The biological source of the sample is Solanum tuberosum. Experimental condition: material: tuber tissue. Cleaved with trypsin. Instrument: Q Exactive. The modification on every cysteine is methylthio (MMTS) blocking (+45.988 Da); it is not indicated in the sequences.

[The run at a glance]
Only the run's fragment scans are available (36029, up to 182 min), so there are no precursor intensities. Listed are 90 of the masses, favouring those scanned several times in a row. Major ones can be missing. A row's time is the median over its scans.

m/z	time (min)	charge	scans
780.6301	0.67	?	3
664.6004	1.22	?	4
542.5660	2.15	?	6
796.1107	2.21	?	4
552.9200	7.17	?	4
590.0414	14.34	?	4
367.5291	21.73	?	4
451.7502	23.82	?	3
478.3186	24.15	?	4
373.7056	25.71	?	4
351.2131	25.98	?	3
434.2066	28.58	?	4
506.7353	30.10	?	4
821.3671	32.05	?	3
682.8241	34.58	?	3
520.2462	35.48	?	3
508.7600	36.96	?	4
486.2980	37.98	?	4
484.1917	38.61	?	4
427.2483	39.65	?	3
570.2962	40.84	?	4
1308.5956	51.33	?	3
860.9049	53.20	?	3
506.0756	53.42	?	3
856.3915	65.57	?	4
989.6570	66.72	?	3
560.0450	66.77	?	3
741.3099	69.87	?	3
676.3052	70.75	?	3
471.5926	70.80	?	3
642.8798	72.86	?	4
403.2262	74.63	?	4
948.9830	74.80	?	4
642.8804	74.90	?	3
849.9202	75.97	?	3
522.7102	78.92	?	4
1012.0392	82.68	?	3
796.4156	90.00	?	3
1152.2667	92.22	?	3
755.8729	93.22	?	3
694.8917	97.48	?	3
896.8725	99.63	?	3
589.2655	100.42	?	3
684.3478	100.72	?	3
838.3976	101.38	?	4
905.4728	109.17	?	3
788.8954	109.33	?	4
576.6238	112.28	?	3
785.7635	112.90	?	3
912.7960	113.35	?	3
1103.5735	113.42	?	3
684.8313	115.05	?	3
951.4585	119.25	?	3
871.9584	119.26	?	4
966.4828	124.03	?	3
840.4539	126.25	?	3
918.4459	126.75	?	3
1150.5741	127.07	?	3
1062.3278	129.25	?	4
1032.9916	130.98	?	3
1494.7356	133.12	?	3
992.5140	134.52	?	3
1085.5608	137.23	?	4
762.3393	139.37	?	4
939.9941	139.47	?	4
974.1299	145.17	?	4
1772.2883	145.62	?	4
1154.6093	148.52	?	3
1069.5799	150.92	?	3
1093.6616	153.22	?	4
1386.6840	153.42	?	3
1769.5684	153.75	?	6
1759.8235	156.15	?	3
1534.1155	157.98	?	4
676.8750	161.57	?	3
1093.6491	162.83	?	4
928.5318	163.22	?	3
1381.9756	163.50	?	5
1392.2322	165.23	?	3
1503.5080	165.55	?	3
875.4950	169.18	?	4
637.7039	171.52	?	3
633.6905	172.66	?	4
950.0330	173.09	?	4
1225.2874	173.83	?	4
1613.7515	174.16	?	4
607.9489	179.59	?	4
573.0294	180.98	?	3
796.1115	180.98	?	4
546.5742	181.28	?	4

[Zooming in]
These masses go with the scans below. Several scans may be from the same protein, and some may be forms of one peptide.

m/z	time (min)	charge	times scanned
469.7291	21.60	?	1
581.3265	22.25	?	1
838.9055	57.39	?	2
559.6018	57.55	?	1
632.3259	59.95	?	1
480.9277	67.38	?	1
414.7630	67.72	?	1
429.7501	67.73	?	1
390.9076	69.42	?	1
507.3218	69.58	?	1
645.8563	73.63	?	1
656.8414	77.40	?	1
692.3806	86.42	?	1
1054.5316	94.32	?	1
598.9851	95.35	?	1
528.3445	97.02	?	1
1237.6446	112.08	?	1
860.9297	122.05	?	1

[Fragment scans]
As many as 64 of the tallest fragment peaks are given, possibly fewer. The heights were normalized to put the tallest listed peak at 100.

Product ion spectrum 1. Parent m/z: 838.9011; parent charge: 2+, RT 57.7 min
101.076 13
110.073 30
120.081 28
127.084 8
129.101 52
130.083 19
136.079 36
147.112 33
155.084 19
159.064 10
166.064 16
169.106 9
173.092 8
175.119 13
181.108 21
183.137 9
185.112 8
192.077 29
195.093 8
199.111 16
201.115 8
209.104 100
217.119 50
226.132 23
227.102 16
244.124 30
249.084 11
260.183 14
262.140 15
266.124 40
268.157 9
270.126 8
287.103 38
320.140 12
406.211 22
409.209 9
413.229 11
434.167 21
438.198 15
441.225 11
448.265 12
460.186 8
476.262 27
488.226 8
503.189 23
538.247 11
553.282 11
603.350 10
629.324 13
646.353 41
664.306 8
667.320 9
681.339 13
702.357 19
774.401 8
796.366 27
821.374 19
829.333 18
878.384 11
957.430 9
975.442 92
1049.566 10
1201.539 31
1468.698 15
Labelled peaks: 147.112 = y1 +K; 262.140 = y2 +D; 409.209 = y3 +F; 538.247 = y4 +E; 878.384 = y7 +PQD; 975.442 = y8 +P; 488.226 = y8++; 1201.539 = y10 +PE; 1468.698 = y13 +GPL; 209.104 = b2 +AH; 266.124 = b3 +G; 476.262 = b5 +PL; 702.357 = b7 +PE; 129.101 = y1-H2O; 957.430 = y8-H2O; 181.108 = a2; 448.265 = a5; 438.198 = internal PPQD; 110.073 = imm. H; 120.081 = imm. F
Peptide: AHGPLPEPPQDEFDK
Est. probability: 99%

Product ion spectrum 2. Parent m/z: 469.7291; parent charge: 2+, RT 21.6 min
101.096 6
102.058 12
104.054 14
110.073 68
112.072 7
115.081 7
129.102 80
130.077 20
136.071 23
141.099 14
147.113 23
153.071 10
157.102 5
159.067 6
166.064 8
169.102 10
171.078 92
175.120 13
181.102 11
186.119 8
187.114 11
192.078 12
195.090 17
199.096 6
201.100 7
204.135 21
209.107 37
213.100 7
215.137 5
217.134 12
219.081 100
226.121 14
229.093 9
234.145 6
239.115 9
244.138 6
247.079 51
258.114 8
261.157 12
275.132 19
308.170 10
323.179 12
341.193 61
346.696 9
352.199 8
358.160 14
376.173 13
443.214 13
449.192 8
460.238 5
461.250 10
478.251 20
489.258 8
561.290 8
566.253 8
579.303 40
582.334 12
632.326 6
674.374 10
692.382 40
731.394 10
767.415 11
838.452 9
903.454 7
Labelled peaks: 147.113 = y1 +K; 204.135 = y2 +G; 341.193 = y3 +H; 478.251 = y4 +H; 579.303 = y5 +T; 692.382 = y6 +L; 346.696 = y6++; 247.079 = b2 +DM; 129.102 = y1-H2O; 561.290 = y5-H2O; 674.374 = y6-H2O; 219.081 = a2; 215.137 = internal LT; 239.115 = internal TH; 352.199 = internal LTH; 358.160 = internal THH-H2O; 376.173 = internal THH; 489.258 = internal LTHH; 104.054 = imm. M; 110.073 = imm. H
Peptide: DMLTHHGK
Est. probability: 99%

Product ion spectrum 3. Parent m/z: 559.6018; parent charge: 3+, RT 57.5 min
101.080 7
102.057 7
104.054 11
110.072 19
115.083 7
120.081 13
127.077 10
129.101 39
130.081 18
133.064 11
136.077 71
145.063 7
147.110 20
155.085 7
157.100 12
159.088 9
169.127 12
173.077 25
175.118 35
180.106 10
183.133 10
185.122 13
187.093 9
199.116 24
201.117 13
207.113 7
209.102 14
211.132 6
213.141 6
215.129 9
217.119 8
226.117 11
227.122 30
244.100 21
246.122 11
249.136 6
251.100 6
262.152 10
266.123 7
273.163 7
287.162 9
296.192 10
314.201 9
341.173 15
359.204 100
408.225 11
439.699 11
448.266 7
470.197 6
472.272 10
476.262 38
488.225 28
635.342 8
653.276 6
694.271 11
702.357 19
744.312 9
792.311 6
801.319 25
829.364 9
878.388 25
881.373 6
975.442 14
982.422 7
The same neutral mass as scan 1, at another charge and at about the same time. Recurring here: scan 1's b2, b3, b5, b7, y1, y7, y8 and y8++.
Labelled peaks: 147.110 = y1 +K; 653.276 = y5; 878.388 = y7 +PQ; 439.699 = y7++; 975.442 = y8 +P; 488.225 = y8++; 209.102 = b2 +AH; 266.123 = b3 +G; 476.262 = b5 +PL; 287.162 = b6++ +P; 702.357 = b7 +E; 129.101 = y1-H2O; 448.266 = a5; 110.072 = imm. H; 120.081 = imm. F
Peptide: AHGPLPEPPQDEFDK
Est. probability: 99%

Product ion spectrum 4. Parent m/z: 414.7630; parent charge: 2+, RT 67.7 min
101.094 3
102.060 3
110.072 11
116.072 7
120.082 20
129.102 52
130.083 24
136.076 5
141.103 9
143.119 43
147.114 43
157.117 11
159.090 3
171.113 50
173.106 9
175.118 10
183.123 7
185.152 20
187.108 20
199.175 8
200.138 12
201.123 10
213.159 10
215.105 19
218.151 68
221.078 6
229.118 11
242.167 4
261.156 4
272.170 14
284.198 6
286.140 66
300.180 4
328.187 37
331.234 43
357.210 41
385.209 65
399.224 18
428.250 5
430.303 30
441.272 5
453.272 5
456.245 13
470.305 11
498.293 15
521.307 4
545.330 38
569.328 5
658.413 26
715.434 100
Labelled peaks: 147.114 = y1 +K; 218.151 = y2 +A; 331.234 = y3 +I; 430.303 = y4 +V; 545.330 = y5 +D; 658.413 = y6 +L; 715.434 = y7 +G; 171.113 = b2 +LG; 284.198 = b3 +L; 399.224 = b4 +D; 498.293 = b5 +V; 129.102 = y1-H2O; 200.138 = y2-H2O; 201.123 = y2-NH3; 143.119 = a2; 187.108 = internal DV-CO; 213.159 = internal VI; 215.105 = internal DV; 229.118 = internal LD; 286.140 = internal GLD; 328.187 = internal LDV; 385.209 = internal GLDV; 441.272 = internal LDVI
Peptide: LGLDVIAK
Est. probability: 99%

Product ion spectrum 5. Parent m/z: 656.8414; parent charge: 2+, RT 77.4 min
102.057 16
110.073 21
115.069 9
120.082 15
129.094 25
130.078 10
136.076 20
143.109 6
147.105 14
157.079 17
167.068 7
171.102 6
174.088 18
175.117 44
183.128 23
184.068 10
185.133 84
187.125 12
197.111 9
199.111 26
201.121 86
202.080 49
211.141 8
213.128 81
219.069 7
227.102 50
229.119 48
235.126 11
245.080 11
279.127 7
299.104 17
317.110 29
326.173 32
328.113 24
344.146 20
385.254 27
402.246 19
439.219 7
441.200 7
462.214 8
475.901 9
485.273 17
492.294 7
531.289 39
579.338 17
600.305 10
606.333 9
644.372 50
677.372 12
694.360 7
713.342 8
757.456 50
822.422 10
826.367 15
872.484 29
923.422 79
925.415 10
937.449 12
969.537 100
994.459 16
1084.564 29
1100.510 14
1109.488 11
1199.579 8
Labelled peaks: 175.117 = y1 +R; 402.246 = y3 +NI; 531.289 = y4 +E; 644.372 = y5 +L; 757.456 = y6 +L; 872.484 = y7 +D; 969.537 = y8 +P; 485.273 = y8++; 1084.564 = y9 +D; 229.119 = b2 +VE; 344.146 = b3 +D; 441.200 = b4 +P; 201.121 = a2; 326.173 = internal PDL; 328.113 = internal DPD
Peptide: VEDPDLLENIR
Est. probability: 99%

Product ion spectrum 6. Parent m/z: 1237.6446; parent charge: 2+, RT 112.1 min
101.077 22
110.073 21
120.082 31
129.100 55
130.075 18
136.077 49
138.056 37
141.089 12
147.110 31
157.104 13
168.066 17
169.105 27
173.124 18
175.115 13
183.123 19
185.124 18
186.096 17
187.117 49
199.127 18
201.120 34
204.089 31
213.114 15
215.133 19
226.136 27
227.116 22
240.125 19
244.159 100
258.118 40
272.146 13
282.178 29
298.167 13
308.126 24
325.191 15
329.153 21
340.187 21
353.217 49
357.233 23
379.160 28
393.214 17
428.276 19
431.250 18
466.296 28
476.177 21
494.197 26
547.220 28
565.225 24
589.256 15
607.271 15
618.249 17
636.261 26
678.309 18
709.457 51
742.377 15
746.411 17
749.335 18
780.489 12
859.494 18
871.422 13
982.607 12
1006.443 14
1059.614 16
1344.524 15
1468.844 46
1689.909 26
Labelled peaks: 709.457 = y7; 780.489 = y8 +A; 982.607 = y10 +TT; 1468.844 = y14; 201.120 = b2 +IS; 607.271 = b6; 678.309 = b7 +A; 749.335 = b8 +A; 1006.443 = b10 +QE; 589.256 = b6-H2O; 282.178 = internal PAL; 340.187 = internal PEL; 353.217 = internal APAL; 379.160 = internal SGYA; 120.082 = imm. F; 136.077 = imm. Y
Peptide: ISGYADAAQEPELFTTAPALAIPK
Est. probability: 90%

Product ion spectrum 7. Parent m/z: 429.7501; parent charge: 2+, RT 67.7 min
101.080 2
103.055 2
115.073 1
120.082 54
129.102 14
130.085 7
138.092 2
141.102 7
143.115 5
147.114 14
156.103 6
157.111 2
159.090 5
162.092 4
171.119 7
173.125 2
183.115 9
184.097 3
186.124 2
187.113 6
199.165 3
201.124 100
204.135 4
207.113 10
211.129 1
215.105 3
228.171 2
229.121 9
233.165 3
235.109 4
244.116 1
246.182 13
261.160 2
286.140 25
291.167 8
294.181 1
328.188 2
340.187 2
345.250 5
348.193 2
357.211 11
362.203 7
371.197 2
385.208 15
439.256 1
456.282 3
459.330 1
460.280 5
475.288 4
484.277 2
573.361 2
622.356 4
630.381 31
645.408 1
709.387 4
Labelled peaks: 147.114 = y1 +K; 246.182 = y2 +V; 345.250 = y3 +V; 460.280 = y4 +D; 573.361 = y5 +L; 630.381 = y6 +G; 229.121 = b2 +DL; 286.140 = b3 +G; 129.102 = y1-H2O; 130.085 = y1-NH3; 228.171 = y2-H2O; 201.124 = a2; 215.105 = internal DV; 328.188 = internal LDV; 385.208 = internal GLDV
Peptide: DLGLDVVK
Est. probability: 99%

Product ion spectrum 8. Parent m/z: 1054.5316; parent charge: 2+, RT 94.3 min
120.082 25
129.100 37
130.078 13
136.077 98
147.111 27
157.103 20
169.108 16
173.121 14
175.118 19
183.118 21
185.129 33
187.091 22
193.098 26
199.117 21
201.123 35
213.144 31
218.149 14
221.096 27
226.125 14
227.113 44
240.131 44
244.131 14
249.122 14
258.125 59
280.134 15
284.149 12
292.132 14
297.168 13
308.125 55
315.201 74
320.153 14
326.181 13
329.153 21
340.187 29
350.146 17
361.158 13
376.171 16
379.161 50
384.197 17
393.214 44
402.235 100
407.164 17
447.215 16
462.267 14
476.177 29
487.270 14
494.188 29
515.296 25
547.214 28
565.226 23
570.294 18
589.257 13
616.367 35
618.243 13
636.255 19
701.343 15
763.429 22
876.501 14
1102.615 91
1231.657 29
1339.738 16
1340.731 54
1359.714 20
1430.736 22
Labelled peaks: 147.111 = y1 +K; 218.149 = y2 +A; 315.201 = y3 +P; 402.235 = y4 +S; 616.367 = y6 +TI; 763.429 = y7 +F; 1102.615 = y10 +PEL; 1231.657 = y11 +E; 1359.714 = y12 +Q; 1430.736 = y13 +A; 201.123 = b2 +IS; 129.100 = y1-H2O; 240.131 = b3-H2O; 589.257 = b6-H2O; 308.125 = internal SGY; 340.187 = internal PEL; 379.161 = internal SGYA; 120.082 = imm. F; 136.077 = imm. Y
Peptide: ISGYADAAQEPELFTISPAK
Est. probability: 99%

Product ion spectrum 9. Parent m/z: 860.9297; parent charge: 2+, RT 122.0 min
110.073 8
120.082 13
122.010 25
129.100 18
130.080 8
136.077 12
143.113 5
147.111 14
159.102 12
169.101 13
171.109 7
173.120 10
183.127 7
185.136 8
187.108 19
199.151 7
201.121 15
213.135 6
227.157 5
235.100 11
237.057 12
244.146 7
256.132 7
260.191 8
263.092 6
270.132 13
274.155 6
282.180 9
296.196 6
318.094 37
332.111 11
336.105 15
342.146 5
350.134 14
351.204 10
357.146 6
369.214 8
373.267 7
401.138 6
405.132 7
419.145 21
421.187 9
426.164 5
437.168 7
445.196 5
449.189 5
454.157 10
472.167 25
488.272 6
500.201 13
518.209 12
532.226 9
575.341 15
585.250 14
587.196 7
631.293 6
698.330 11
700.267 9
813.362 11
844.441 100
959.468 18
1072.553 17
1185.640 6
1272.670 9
Labelled peaks: 147.111 = y1 +K; 575.341 = y5; 844.441 = y8 +PGD; 959.468 = y9 +D; 1072.553 = y10 +I; 1185.640 = y11 +I; 1272.670 = y12 +S; 187.108 = b2 +VS; 336.105 = b3 +C; 449.189 = b4 +L; 318.094 = b3-H2O; 518.209 = b5-H2O; 631.293 = b6-H2O; 472.167 = internal PGDSD; 585.250 = internal PGDSDI
Peptide: VSCLSIIDPGDSDIIK
Est. probability: 99%

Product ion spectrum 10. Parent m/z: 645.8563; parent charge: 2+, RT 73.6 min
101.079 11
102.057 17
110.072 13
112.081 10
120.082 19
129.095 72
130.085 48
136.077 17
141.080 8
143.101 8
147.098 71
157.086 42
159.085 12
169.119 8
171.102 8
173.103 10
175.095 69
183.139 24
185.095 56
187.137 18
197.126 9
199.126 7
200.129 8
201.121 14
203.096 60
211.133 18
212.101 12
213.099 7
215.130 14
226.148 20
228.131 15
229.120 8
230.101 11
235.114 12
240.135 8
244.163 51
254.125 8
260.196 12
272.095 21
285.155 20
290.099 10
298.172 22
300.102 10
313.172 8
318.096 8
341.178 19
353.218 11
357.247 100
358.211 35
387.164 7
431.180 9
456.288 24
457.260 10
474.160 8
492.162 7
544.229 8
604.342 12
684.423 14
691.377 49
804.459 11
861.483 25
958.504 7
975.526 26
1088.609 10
Labelled peaks: 244.163 = y2 +PK; 358.211 = y3 +N; 604.342 = y5 +FV; 691.377 = y6 +S; 804.459 = y7 +I; 861.483 = y8 +G; 975.526 = y9 +N; 1088.609 = y10 +L; 130.085 = y1-NH3; 341.178 = y3-NH3; 958.504 = y9-NH3; 185.095 = b2-H2O; 298.172 = b3-H2O; 285.155 = internal LNG; 120.082 = imm. F
Peptide: TTLNGISFVNPK
Est. probability: 99%

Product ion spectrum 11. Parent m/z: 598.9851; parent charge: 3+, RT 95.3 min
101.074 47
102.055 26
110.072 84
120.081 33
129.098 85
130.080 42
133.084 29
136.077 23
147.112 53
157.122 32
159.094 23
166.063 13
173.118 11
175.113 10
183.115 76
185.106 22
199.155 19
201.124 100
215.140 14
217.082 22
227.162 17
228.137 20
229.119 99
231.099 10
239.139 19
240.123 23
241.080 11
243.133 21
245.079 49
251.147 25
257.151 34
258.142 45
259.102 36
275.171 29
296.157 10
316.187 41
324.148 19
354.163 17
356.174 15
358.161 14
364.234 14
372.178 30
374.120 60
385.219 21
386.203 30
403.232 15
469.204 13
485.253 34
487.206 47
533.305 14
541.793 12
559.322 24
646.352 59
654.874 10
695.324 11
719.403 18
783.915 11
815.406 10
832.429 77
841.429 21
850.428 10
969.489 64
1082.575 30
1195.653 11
Labelled peaks: 147.112 = y1 +K; 275.171 = y2 +Q; 403.232 = y3 +Q; 559.322 = y5 +GV; 646.352 = y6 +S; 832.429 = y7 +W; 969.489 = y8 +H; 485.253 = y8++; 1082.575 = y9 +L; 541.793 = y9++; 1195.653 = y10 +L; 654.874 = y11++ +L; 719.403 = y12++ +E; 783.915 = y13++ +E; 841.429 = y14++ +D; 229.119 = b2 +LD; 358.161 = b3 +E; 487.206 = b4 +E; 258.142 = y2-NH3; 385.219 = y3-H2O; 386.203 = y3-NH3; 815.406 = y7-NH3; 201.124 = a2; 215.140 = internal EL-CO; 243.133 = internal EL; 324.148 = internal HW; 364.234 = internal LLH; 372.178 = internal EEL; 374.120 = internal DEE; 102.055 = imm. E; 110.072 = imm. H; 159.094 = imm. W
Peptide: LDEELLLHWSGVQQK
Est. probability: 99%

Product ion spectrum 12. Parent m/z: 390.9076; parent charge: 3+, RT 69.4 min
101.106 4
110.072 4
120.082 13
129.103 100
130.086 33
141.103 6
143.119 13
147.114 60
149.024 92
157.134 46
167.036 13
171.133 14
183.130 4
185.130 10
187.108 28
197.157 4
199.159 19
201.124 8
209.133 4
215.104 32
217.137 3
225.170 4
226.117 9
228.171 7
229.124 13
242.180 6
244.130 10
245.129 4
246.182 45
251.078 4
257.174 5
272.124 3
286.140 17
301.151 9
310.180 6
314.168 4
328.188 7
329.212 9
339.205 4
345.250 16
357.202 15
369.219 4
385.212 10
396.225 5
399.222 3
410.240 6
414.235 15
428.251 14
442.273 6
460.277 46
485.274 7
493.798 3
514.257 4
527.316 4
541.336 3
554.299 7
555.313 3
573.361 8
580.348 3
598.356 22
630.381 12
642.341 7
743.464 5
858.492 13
Compared with scan 7, the neutral mass is about 312.22 Da heavier. The peaks in common include scan 7's y1, y2, y3, y4, y5 and y6. Shifted by that mass: that scan's b2 to 541.336 (b5 here), b3 to 598.356 (b6 here).
Labelled peaks: 147.114 = y1 +K; 246.182 = y2 +V; 345.250 = y3 +V; 460.277 = y4 +D; 573.361 = y5 +L; 630.381 = y6 +G; 743.464 = y7 +L; 858.492 = y8 +D; 493.798 = y9++ +K; 185.130 = b2 +AL; 428.251 = b4 +KD; 541.336 = b5 +L; 598.356 = b6 +G; 129.103 = y1-H2O; 130.086 = y1-NH3; 228.171 = y2-H2O; 410.240 = b4-H2O; 580.348 = b6-H2O; 157.134 = a2; 286.140 = internal DLG; 314.168 = internal DVV; 328.188 = internal LDV; 399.222 = internal DLGL; 414.235 = internal KDLG; 101.106 = imm. K
Peptide: ALKDLGLDVVK
Est. probability: 99%

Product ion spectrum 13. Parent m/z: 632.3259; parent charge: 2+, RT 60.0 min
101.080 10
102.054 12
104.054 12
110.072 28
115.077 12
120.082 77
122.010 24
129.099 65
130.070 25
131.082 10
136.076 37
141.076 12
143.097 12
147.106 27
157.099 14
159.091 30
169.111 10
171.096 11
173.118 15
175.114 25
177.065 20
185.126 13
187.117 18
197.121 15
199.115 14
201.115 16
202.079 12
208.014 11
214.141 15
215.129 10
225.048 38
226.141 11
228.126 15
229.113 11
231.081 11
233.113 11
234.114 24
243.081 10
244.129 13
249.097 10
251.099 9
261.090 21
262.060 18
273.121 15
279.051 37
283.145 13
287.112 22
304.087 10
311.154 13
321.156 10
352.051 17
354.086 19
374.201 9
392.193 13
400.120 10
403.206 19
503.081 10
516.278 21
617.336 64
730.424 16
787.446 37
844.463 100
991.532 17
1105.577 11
Labelled peaks: 403.206 = y3 +NNR; 617.336 = y5 +TI; 730.424 = y6 +I; 787.446 = y7 +G; 844.463 = y8 +G; 991.532 = y9 +F; 1105.577 = y11 +GG; 273.121 = b4; 131.082 = a2; 120.082 = imm. F
Peptide: ASGGFGGITINNR
Est. probability: 99%

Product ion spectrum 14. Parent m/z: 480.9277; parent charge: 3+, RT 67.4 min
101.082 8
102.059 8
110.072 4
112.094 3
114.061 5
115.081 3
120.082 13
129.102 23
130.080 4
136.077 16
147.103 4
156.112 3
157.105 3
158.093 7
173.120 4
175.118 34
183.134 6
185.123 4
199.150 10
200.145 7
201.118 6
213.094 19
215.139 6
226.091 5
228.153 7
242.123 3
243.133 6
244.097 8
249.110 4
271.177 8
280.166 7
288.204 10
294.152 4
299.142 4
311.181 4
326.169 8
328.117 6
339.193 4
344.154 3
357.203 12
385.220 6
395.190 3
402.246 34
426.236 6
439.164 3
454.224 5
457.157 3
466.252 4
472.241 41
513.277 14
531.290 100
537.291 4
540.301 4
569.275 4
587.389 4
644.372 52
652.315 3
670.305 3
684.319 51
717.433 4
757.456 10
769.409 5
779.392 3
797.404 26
Compared with scan 5, the neutral mass is about 128.09 Da heavier. Recurring here: scan 5's y1, y3, y4, y5 and y6. Moved by the same mass: scan 5's b3 to 472.241 (b4 here).
Labelled peaks: 175.118 = y1 +R; 288.204 = y2 +I; 402.246 = y3 +N; 531.290 = y4 +E; 644.372 = y5 +L; 757.456 = y6 +L; 472.241 = b4; 684.319 = b6 +PD; 797.404 = b7 +L; 158.093 = y1-NH3; 271.177 = y2-NH3; 385.220 = y3-NH3; 513.277 = y4-H2O; 779.392 = b7-H2O; 769.409 = a7; 215.139 = internal LE-CO; 243.133 = internal LE; 326.169 = internal PDL; 328.117 = internal DPD; 457.157 = internal EDPD
Peptide: KVEDPDLLENIR
Est. probability: 99%

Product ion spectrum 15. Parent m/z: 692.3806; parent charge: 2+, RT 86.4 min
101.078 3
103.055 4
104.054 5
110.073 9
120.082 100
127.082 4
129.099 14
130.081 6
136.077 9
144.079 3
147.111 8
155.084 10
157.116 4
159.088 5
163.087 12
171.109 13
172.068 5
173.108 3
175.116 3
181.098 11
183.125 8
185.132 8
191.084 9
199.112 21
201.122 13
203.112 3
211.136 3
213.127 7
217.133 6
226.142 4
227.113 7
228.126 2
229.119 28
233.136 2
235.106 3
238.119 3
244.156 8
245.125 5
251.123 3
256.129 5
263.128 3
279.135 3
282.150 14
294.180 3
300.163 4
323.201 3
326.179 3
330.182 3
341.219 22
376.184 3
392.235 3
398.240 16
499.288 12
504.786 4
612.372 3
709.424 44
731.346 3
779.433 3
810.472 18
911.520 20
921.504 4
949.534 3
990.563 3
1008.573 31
Labelled peaks: 147.111 = y1 +K; 341.219 = y3 +PP; 398.240 = y4 +G; 499.288 = y5 +T; 612.372 = y6 +L; 709.424 = y7 +P; 810.472 = y8 +T; 911.520 = y9 +T; 1008.573 = y10 +P; 504.786 = y10++; 229.119 = b2 +LD; 376.184 = b3 +F; 990.563 = y10-H2O; 201.122 = a2; 238.119 = internal TGP-H2O; 256.129 = internal TGP; 120.082 = imm. F
Peptide: LDFPTTPLTGPPK
Est. probability: 99%

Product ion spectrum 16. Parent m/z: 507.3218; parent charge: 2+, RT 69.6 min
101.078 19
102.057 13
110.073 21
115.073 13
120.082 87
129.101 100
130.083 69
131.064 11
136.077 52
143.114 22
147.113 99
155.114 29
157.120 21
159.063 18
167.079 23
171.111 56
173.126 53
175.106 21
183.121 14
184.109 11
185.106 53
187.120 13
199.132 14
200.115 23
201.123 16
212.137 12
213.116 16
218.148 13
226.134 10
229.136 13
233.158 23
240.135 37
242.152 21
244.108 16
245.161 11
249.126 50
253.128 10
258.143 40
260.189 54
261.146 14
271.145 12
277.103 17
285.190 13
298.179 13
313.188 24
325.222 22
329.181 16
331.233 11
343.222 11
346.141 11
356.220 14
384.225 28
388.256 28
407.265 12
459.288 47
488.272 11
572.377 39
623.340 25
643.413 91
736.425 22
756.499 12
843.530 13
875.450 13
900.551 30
Labelled peaks: 147.113 = y1 +K; 331.233 = y3 +AI; 388.256 = y4 +G; 459.288 = y5 +A; 572.377 = y6 +I; 643.413 = y7 +A; 756.499 = y8 +I; 843.530 = y9 +S; 900.551 = y10 +G; 171.111 = b2 +LG; 258.143 = b3 +S; 129.101 = y1-H2O; 240.135 = b3-H2O; 736.425 = b9-H2O; 313.188 = internal AIAG; 329.181 = internal GSIA
Peptide: LGSIAIAGAIK
Est. probability: 99%

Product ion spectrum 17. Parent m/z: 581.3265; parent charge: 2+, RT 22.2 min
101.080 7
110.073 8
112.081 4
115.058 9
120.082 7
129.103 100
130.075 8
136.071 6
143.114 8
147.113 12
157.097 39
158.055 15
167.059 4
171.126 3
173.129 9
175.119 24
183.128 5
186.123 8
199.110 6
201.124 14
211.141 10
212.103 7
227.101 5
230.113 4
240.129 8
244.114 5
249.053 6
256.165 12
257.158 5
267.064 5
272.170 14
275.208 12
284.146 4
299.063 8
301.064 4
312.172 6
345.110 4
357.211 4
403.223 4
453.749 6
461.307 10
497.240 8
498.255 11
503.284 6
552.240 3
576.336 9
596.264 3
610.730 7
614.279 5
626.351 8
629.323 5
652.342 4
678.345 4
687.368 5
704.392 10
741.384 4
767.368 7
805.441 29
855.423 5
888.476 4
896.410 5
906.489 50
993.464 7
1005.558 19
Labelled peaks: 147.113 = y1 +K; 275.208 = y2 +K; 461.307 = y4 +SV; 576.336 = y5 +D; 704.392 = y6 +Q; 805.441 = y7 +T; 403.223 = y7++; 906.489 = y8 +T; 453.749 = y8++; 1005.558 = y9 +V; 503.284 = y9++; 157.097 = b2 +GV; 256.165 = b3 +V; 357.211 = b4 +T; 687.368 = y6-NH3; 888.476 = y8-H2O; 129.103 = a2; 173.129 = internal VT-CO; 201.124 = internal VT; 212.103 = internal TQ-H2O; 230.113 = internal TQ
Peptide: GVVTTQDSVKK
Est. probability: 99%

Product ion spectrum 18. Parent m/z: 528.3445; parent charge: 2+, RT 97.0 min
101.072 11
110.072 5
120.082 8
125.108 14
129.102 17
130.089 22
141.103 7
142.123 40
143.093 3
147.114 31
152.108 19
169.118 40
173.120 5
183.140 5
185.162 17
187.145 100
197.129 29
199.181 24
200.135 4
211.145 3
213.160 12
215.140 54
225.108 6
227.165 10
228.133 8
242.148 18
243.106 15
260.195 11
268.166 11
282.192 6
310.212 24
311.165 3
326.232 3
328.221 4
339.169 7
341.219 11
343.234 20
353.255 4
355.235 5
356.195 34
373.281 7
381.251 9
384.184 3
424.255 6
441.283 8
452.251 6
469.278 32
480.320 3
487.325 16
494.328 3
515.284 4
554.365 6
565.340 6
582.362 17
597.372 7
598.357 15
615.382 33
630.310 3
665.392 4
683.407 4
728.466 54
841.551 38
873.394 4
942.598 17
Labelled peaks: 147.114 = y1 +K; 260.195 = y2 +I; 373.281 = y3 +L; 487.325 = y4 +N; 615.382 = y5 +Q; 728.466 = y6 +I; 841.551 = y7 +I; 942.598 = y8 +T; 215.140 = b2 +LT; 328.221 = b3 +I; 683.407 = b6 +IQN; 129.102 = y1-H2O; 130.089 = y1-NH3; 598.357 = y5-NH3; 197.129 = b2-H2O; 310.212 = b3-H2O; 665.392 = b6-H2O; 187.145 = a2; 228.133 = internal NL; 242.148 = internal IQ; 243.106 = internal QN; 341.219 = internal NLI; 355.235 = internal IIQ; 356.195 = internal IQN; 469.278 = internal IIQN; 101.072 = imm. Q
Peptide: LTIIQNLIK
Est. probability: 99%

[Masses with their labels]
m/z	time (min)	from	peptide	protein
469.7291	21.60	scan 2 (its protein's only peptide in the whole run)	DMLTHHGK	GAST (M1CV60) (rests on one peptide)
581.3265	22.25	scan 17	GVVTTQDSVKK	ACT domain-containing protein (A0ABQ7WAD4)
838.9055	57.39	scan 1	AHGPLPEPPQDEFDK	Multicopper oxidase (A0ABQ7U412)
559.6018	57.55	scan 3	AHGPLPEPPQDEFDK	Multicopper oxidase (A0ABQ7U412)
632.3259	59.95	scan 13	ASGGFGGITINNR	Multicopper oxidase (A0ABQ7U412)
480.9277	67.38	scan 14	KVEDPDLLENIR	ACT domain-containing protein (A0ABQ7WAD4)
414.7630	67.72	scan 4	LGLDVIAK	Uncharacterized protein (A0ABQ7UUV2)
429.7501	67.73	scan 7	DLGLDVVK	ACT domain-containing protein (A0ABQ7WAD4)
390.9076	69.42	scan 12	ALKDLGLDVVK	ACT domain-containing protein (A0ABQ7WAD4)
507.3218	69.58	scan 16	LGSIAIAGAIK	Uncharacterized protein (A0ABQ7UUV2)
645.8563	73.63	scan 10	TTLNGISFVNPK	Multicopper oxidase (A0ABQ7U412)
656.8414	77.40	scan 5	VEDPDLLENIR	ACT domain-containing protein (A0ABQ7WAD4)
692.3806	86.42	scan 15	LDFPTTPLTGPPK	Multicopper oxidase (A0ABQ7U412)
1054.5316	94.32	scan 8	ISGYADAAQEPELFTISPAK	Uncharacterized protein (A0ABQ7UUV2)
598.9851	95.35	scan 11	LDEELLLHWSGVQQK	Multicopper oxidase (A0ABQ7U412)
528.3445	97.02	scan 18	LTIIQNLIK	ACT domain-containing protein (A0ABQ7WAD4)
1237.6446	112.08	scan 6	ISGYADAAQEPELFTTAPALAIPK	a variant or close relative of Uncharacterized protein (A0ABQ7UUV2)
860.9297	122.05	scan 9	VSCLSIIDPGDSDIIK	Ribosomal protein eL8/eL30/eS12/Gadd45 domain-containing protein (A0ABQ7V3S4)

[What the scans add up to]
- Scans 1, 3, 10, 11, 13 and 15: 5 peptides of Multicopper oxidase (KY290_034725, A0ABQ7U412). These scans cover residues 81-95, 140-152, 323-337, 391-402 and 419-431 of its 596 residues.
- Scans 4, 6, 8 and 16: 4 peptides of Uncharacterized protein (KY290_025181, A0ABQ7UUV2) or of its close relatives.
- Scans 5, 7, 12, 14, 17 and 18: 6 peptides of ACT domain-containing protein (KY290_009098, A0ABQ7WAD4). These scans cover residues 117-138 and 151-171 of its 502 residues.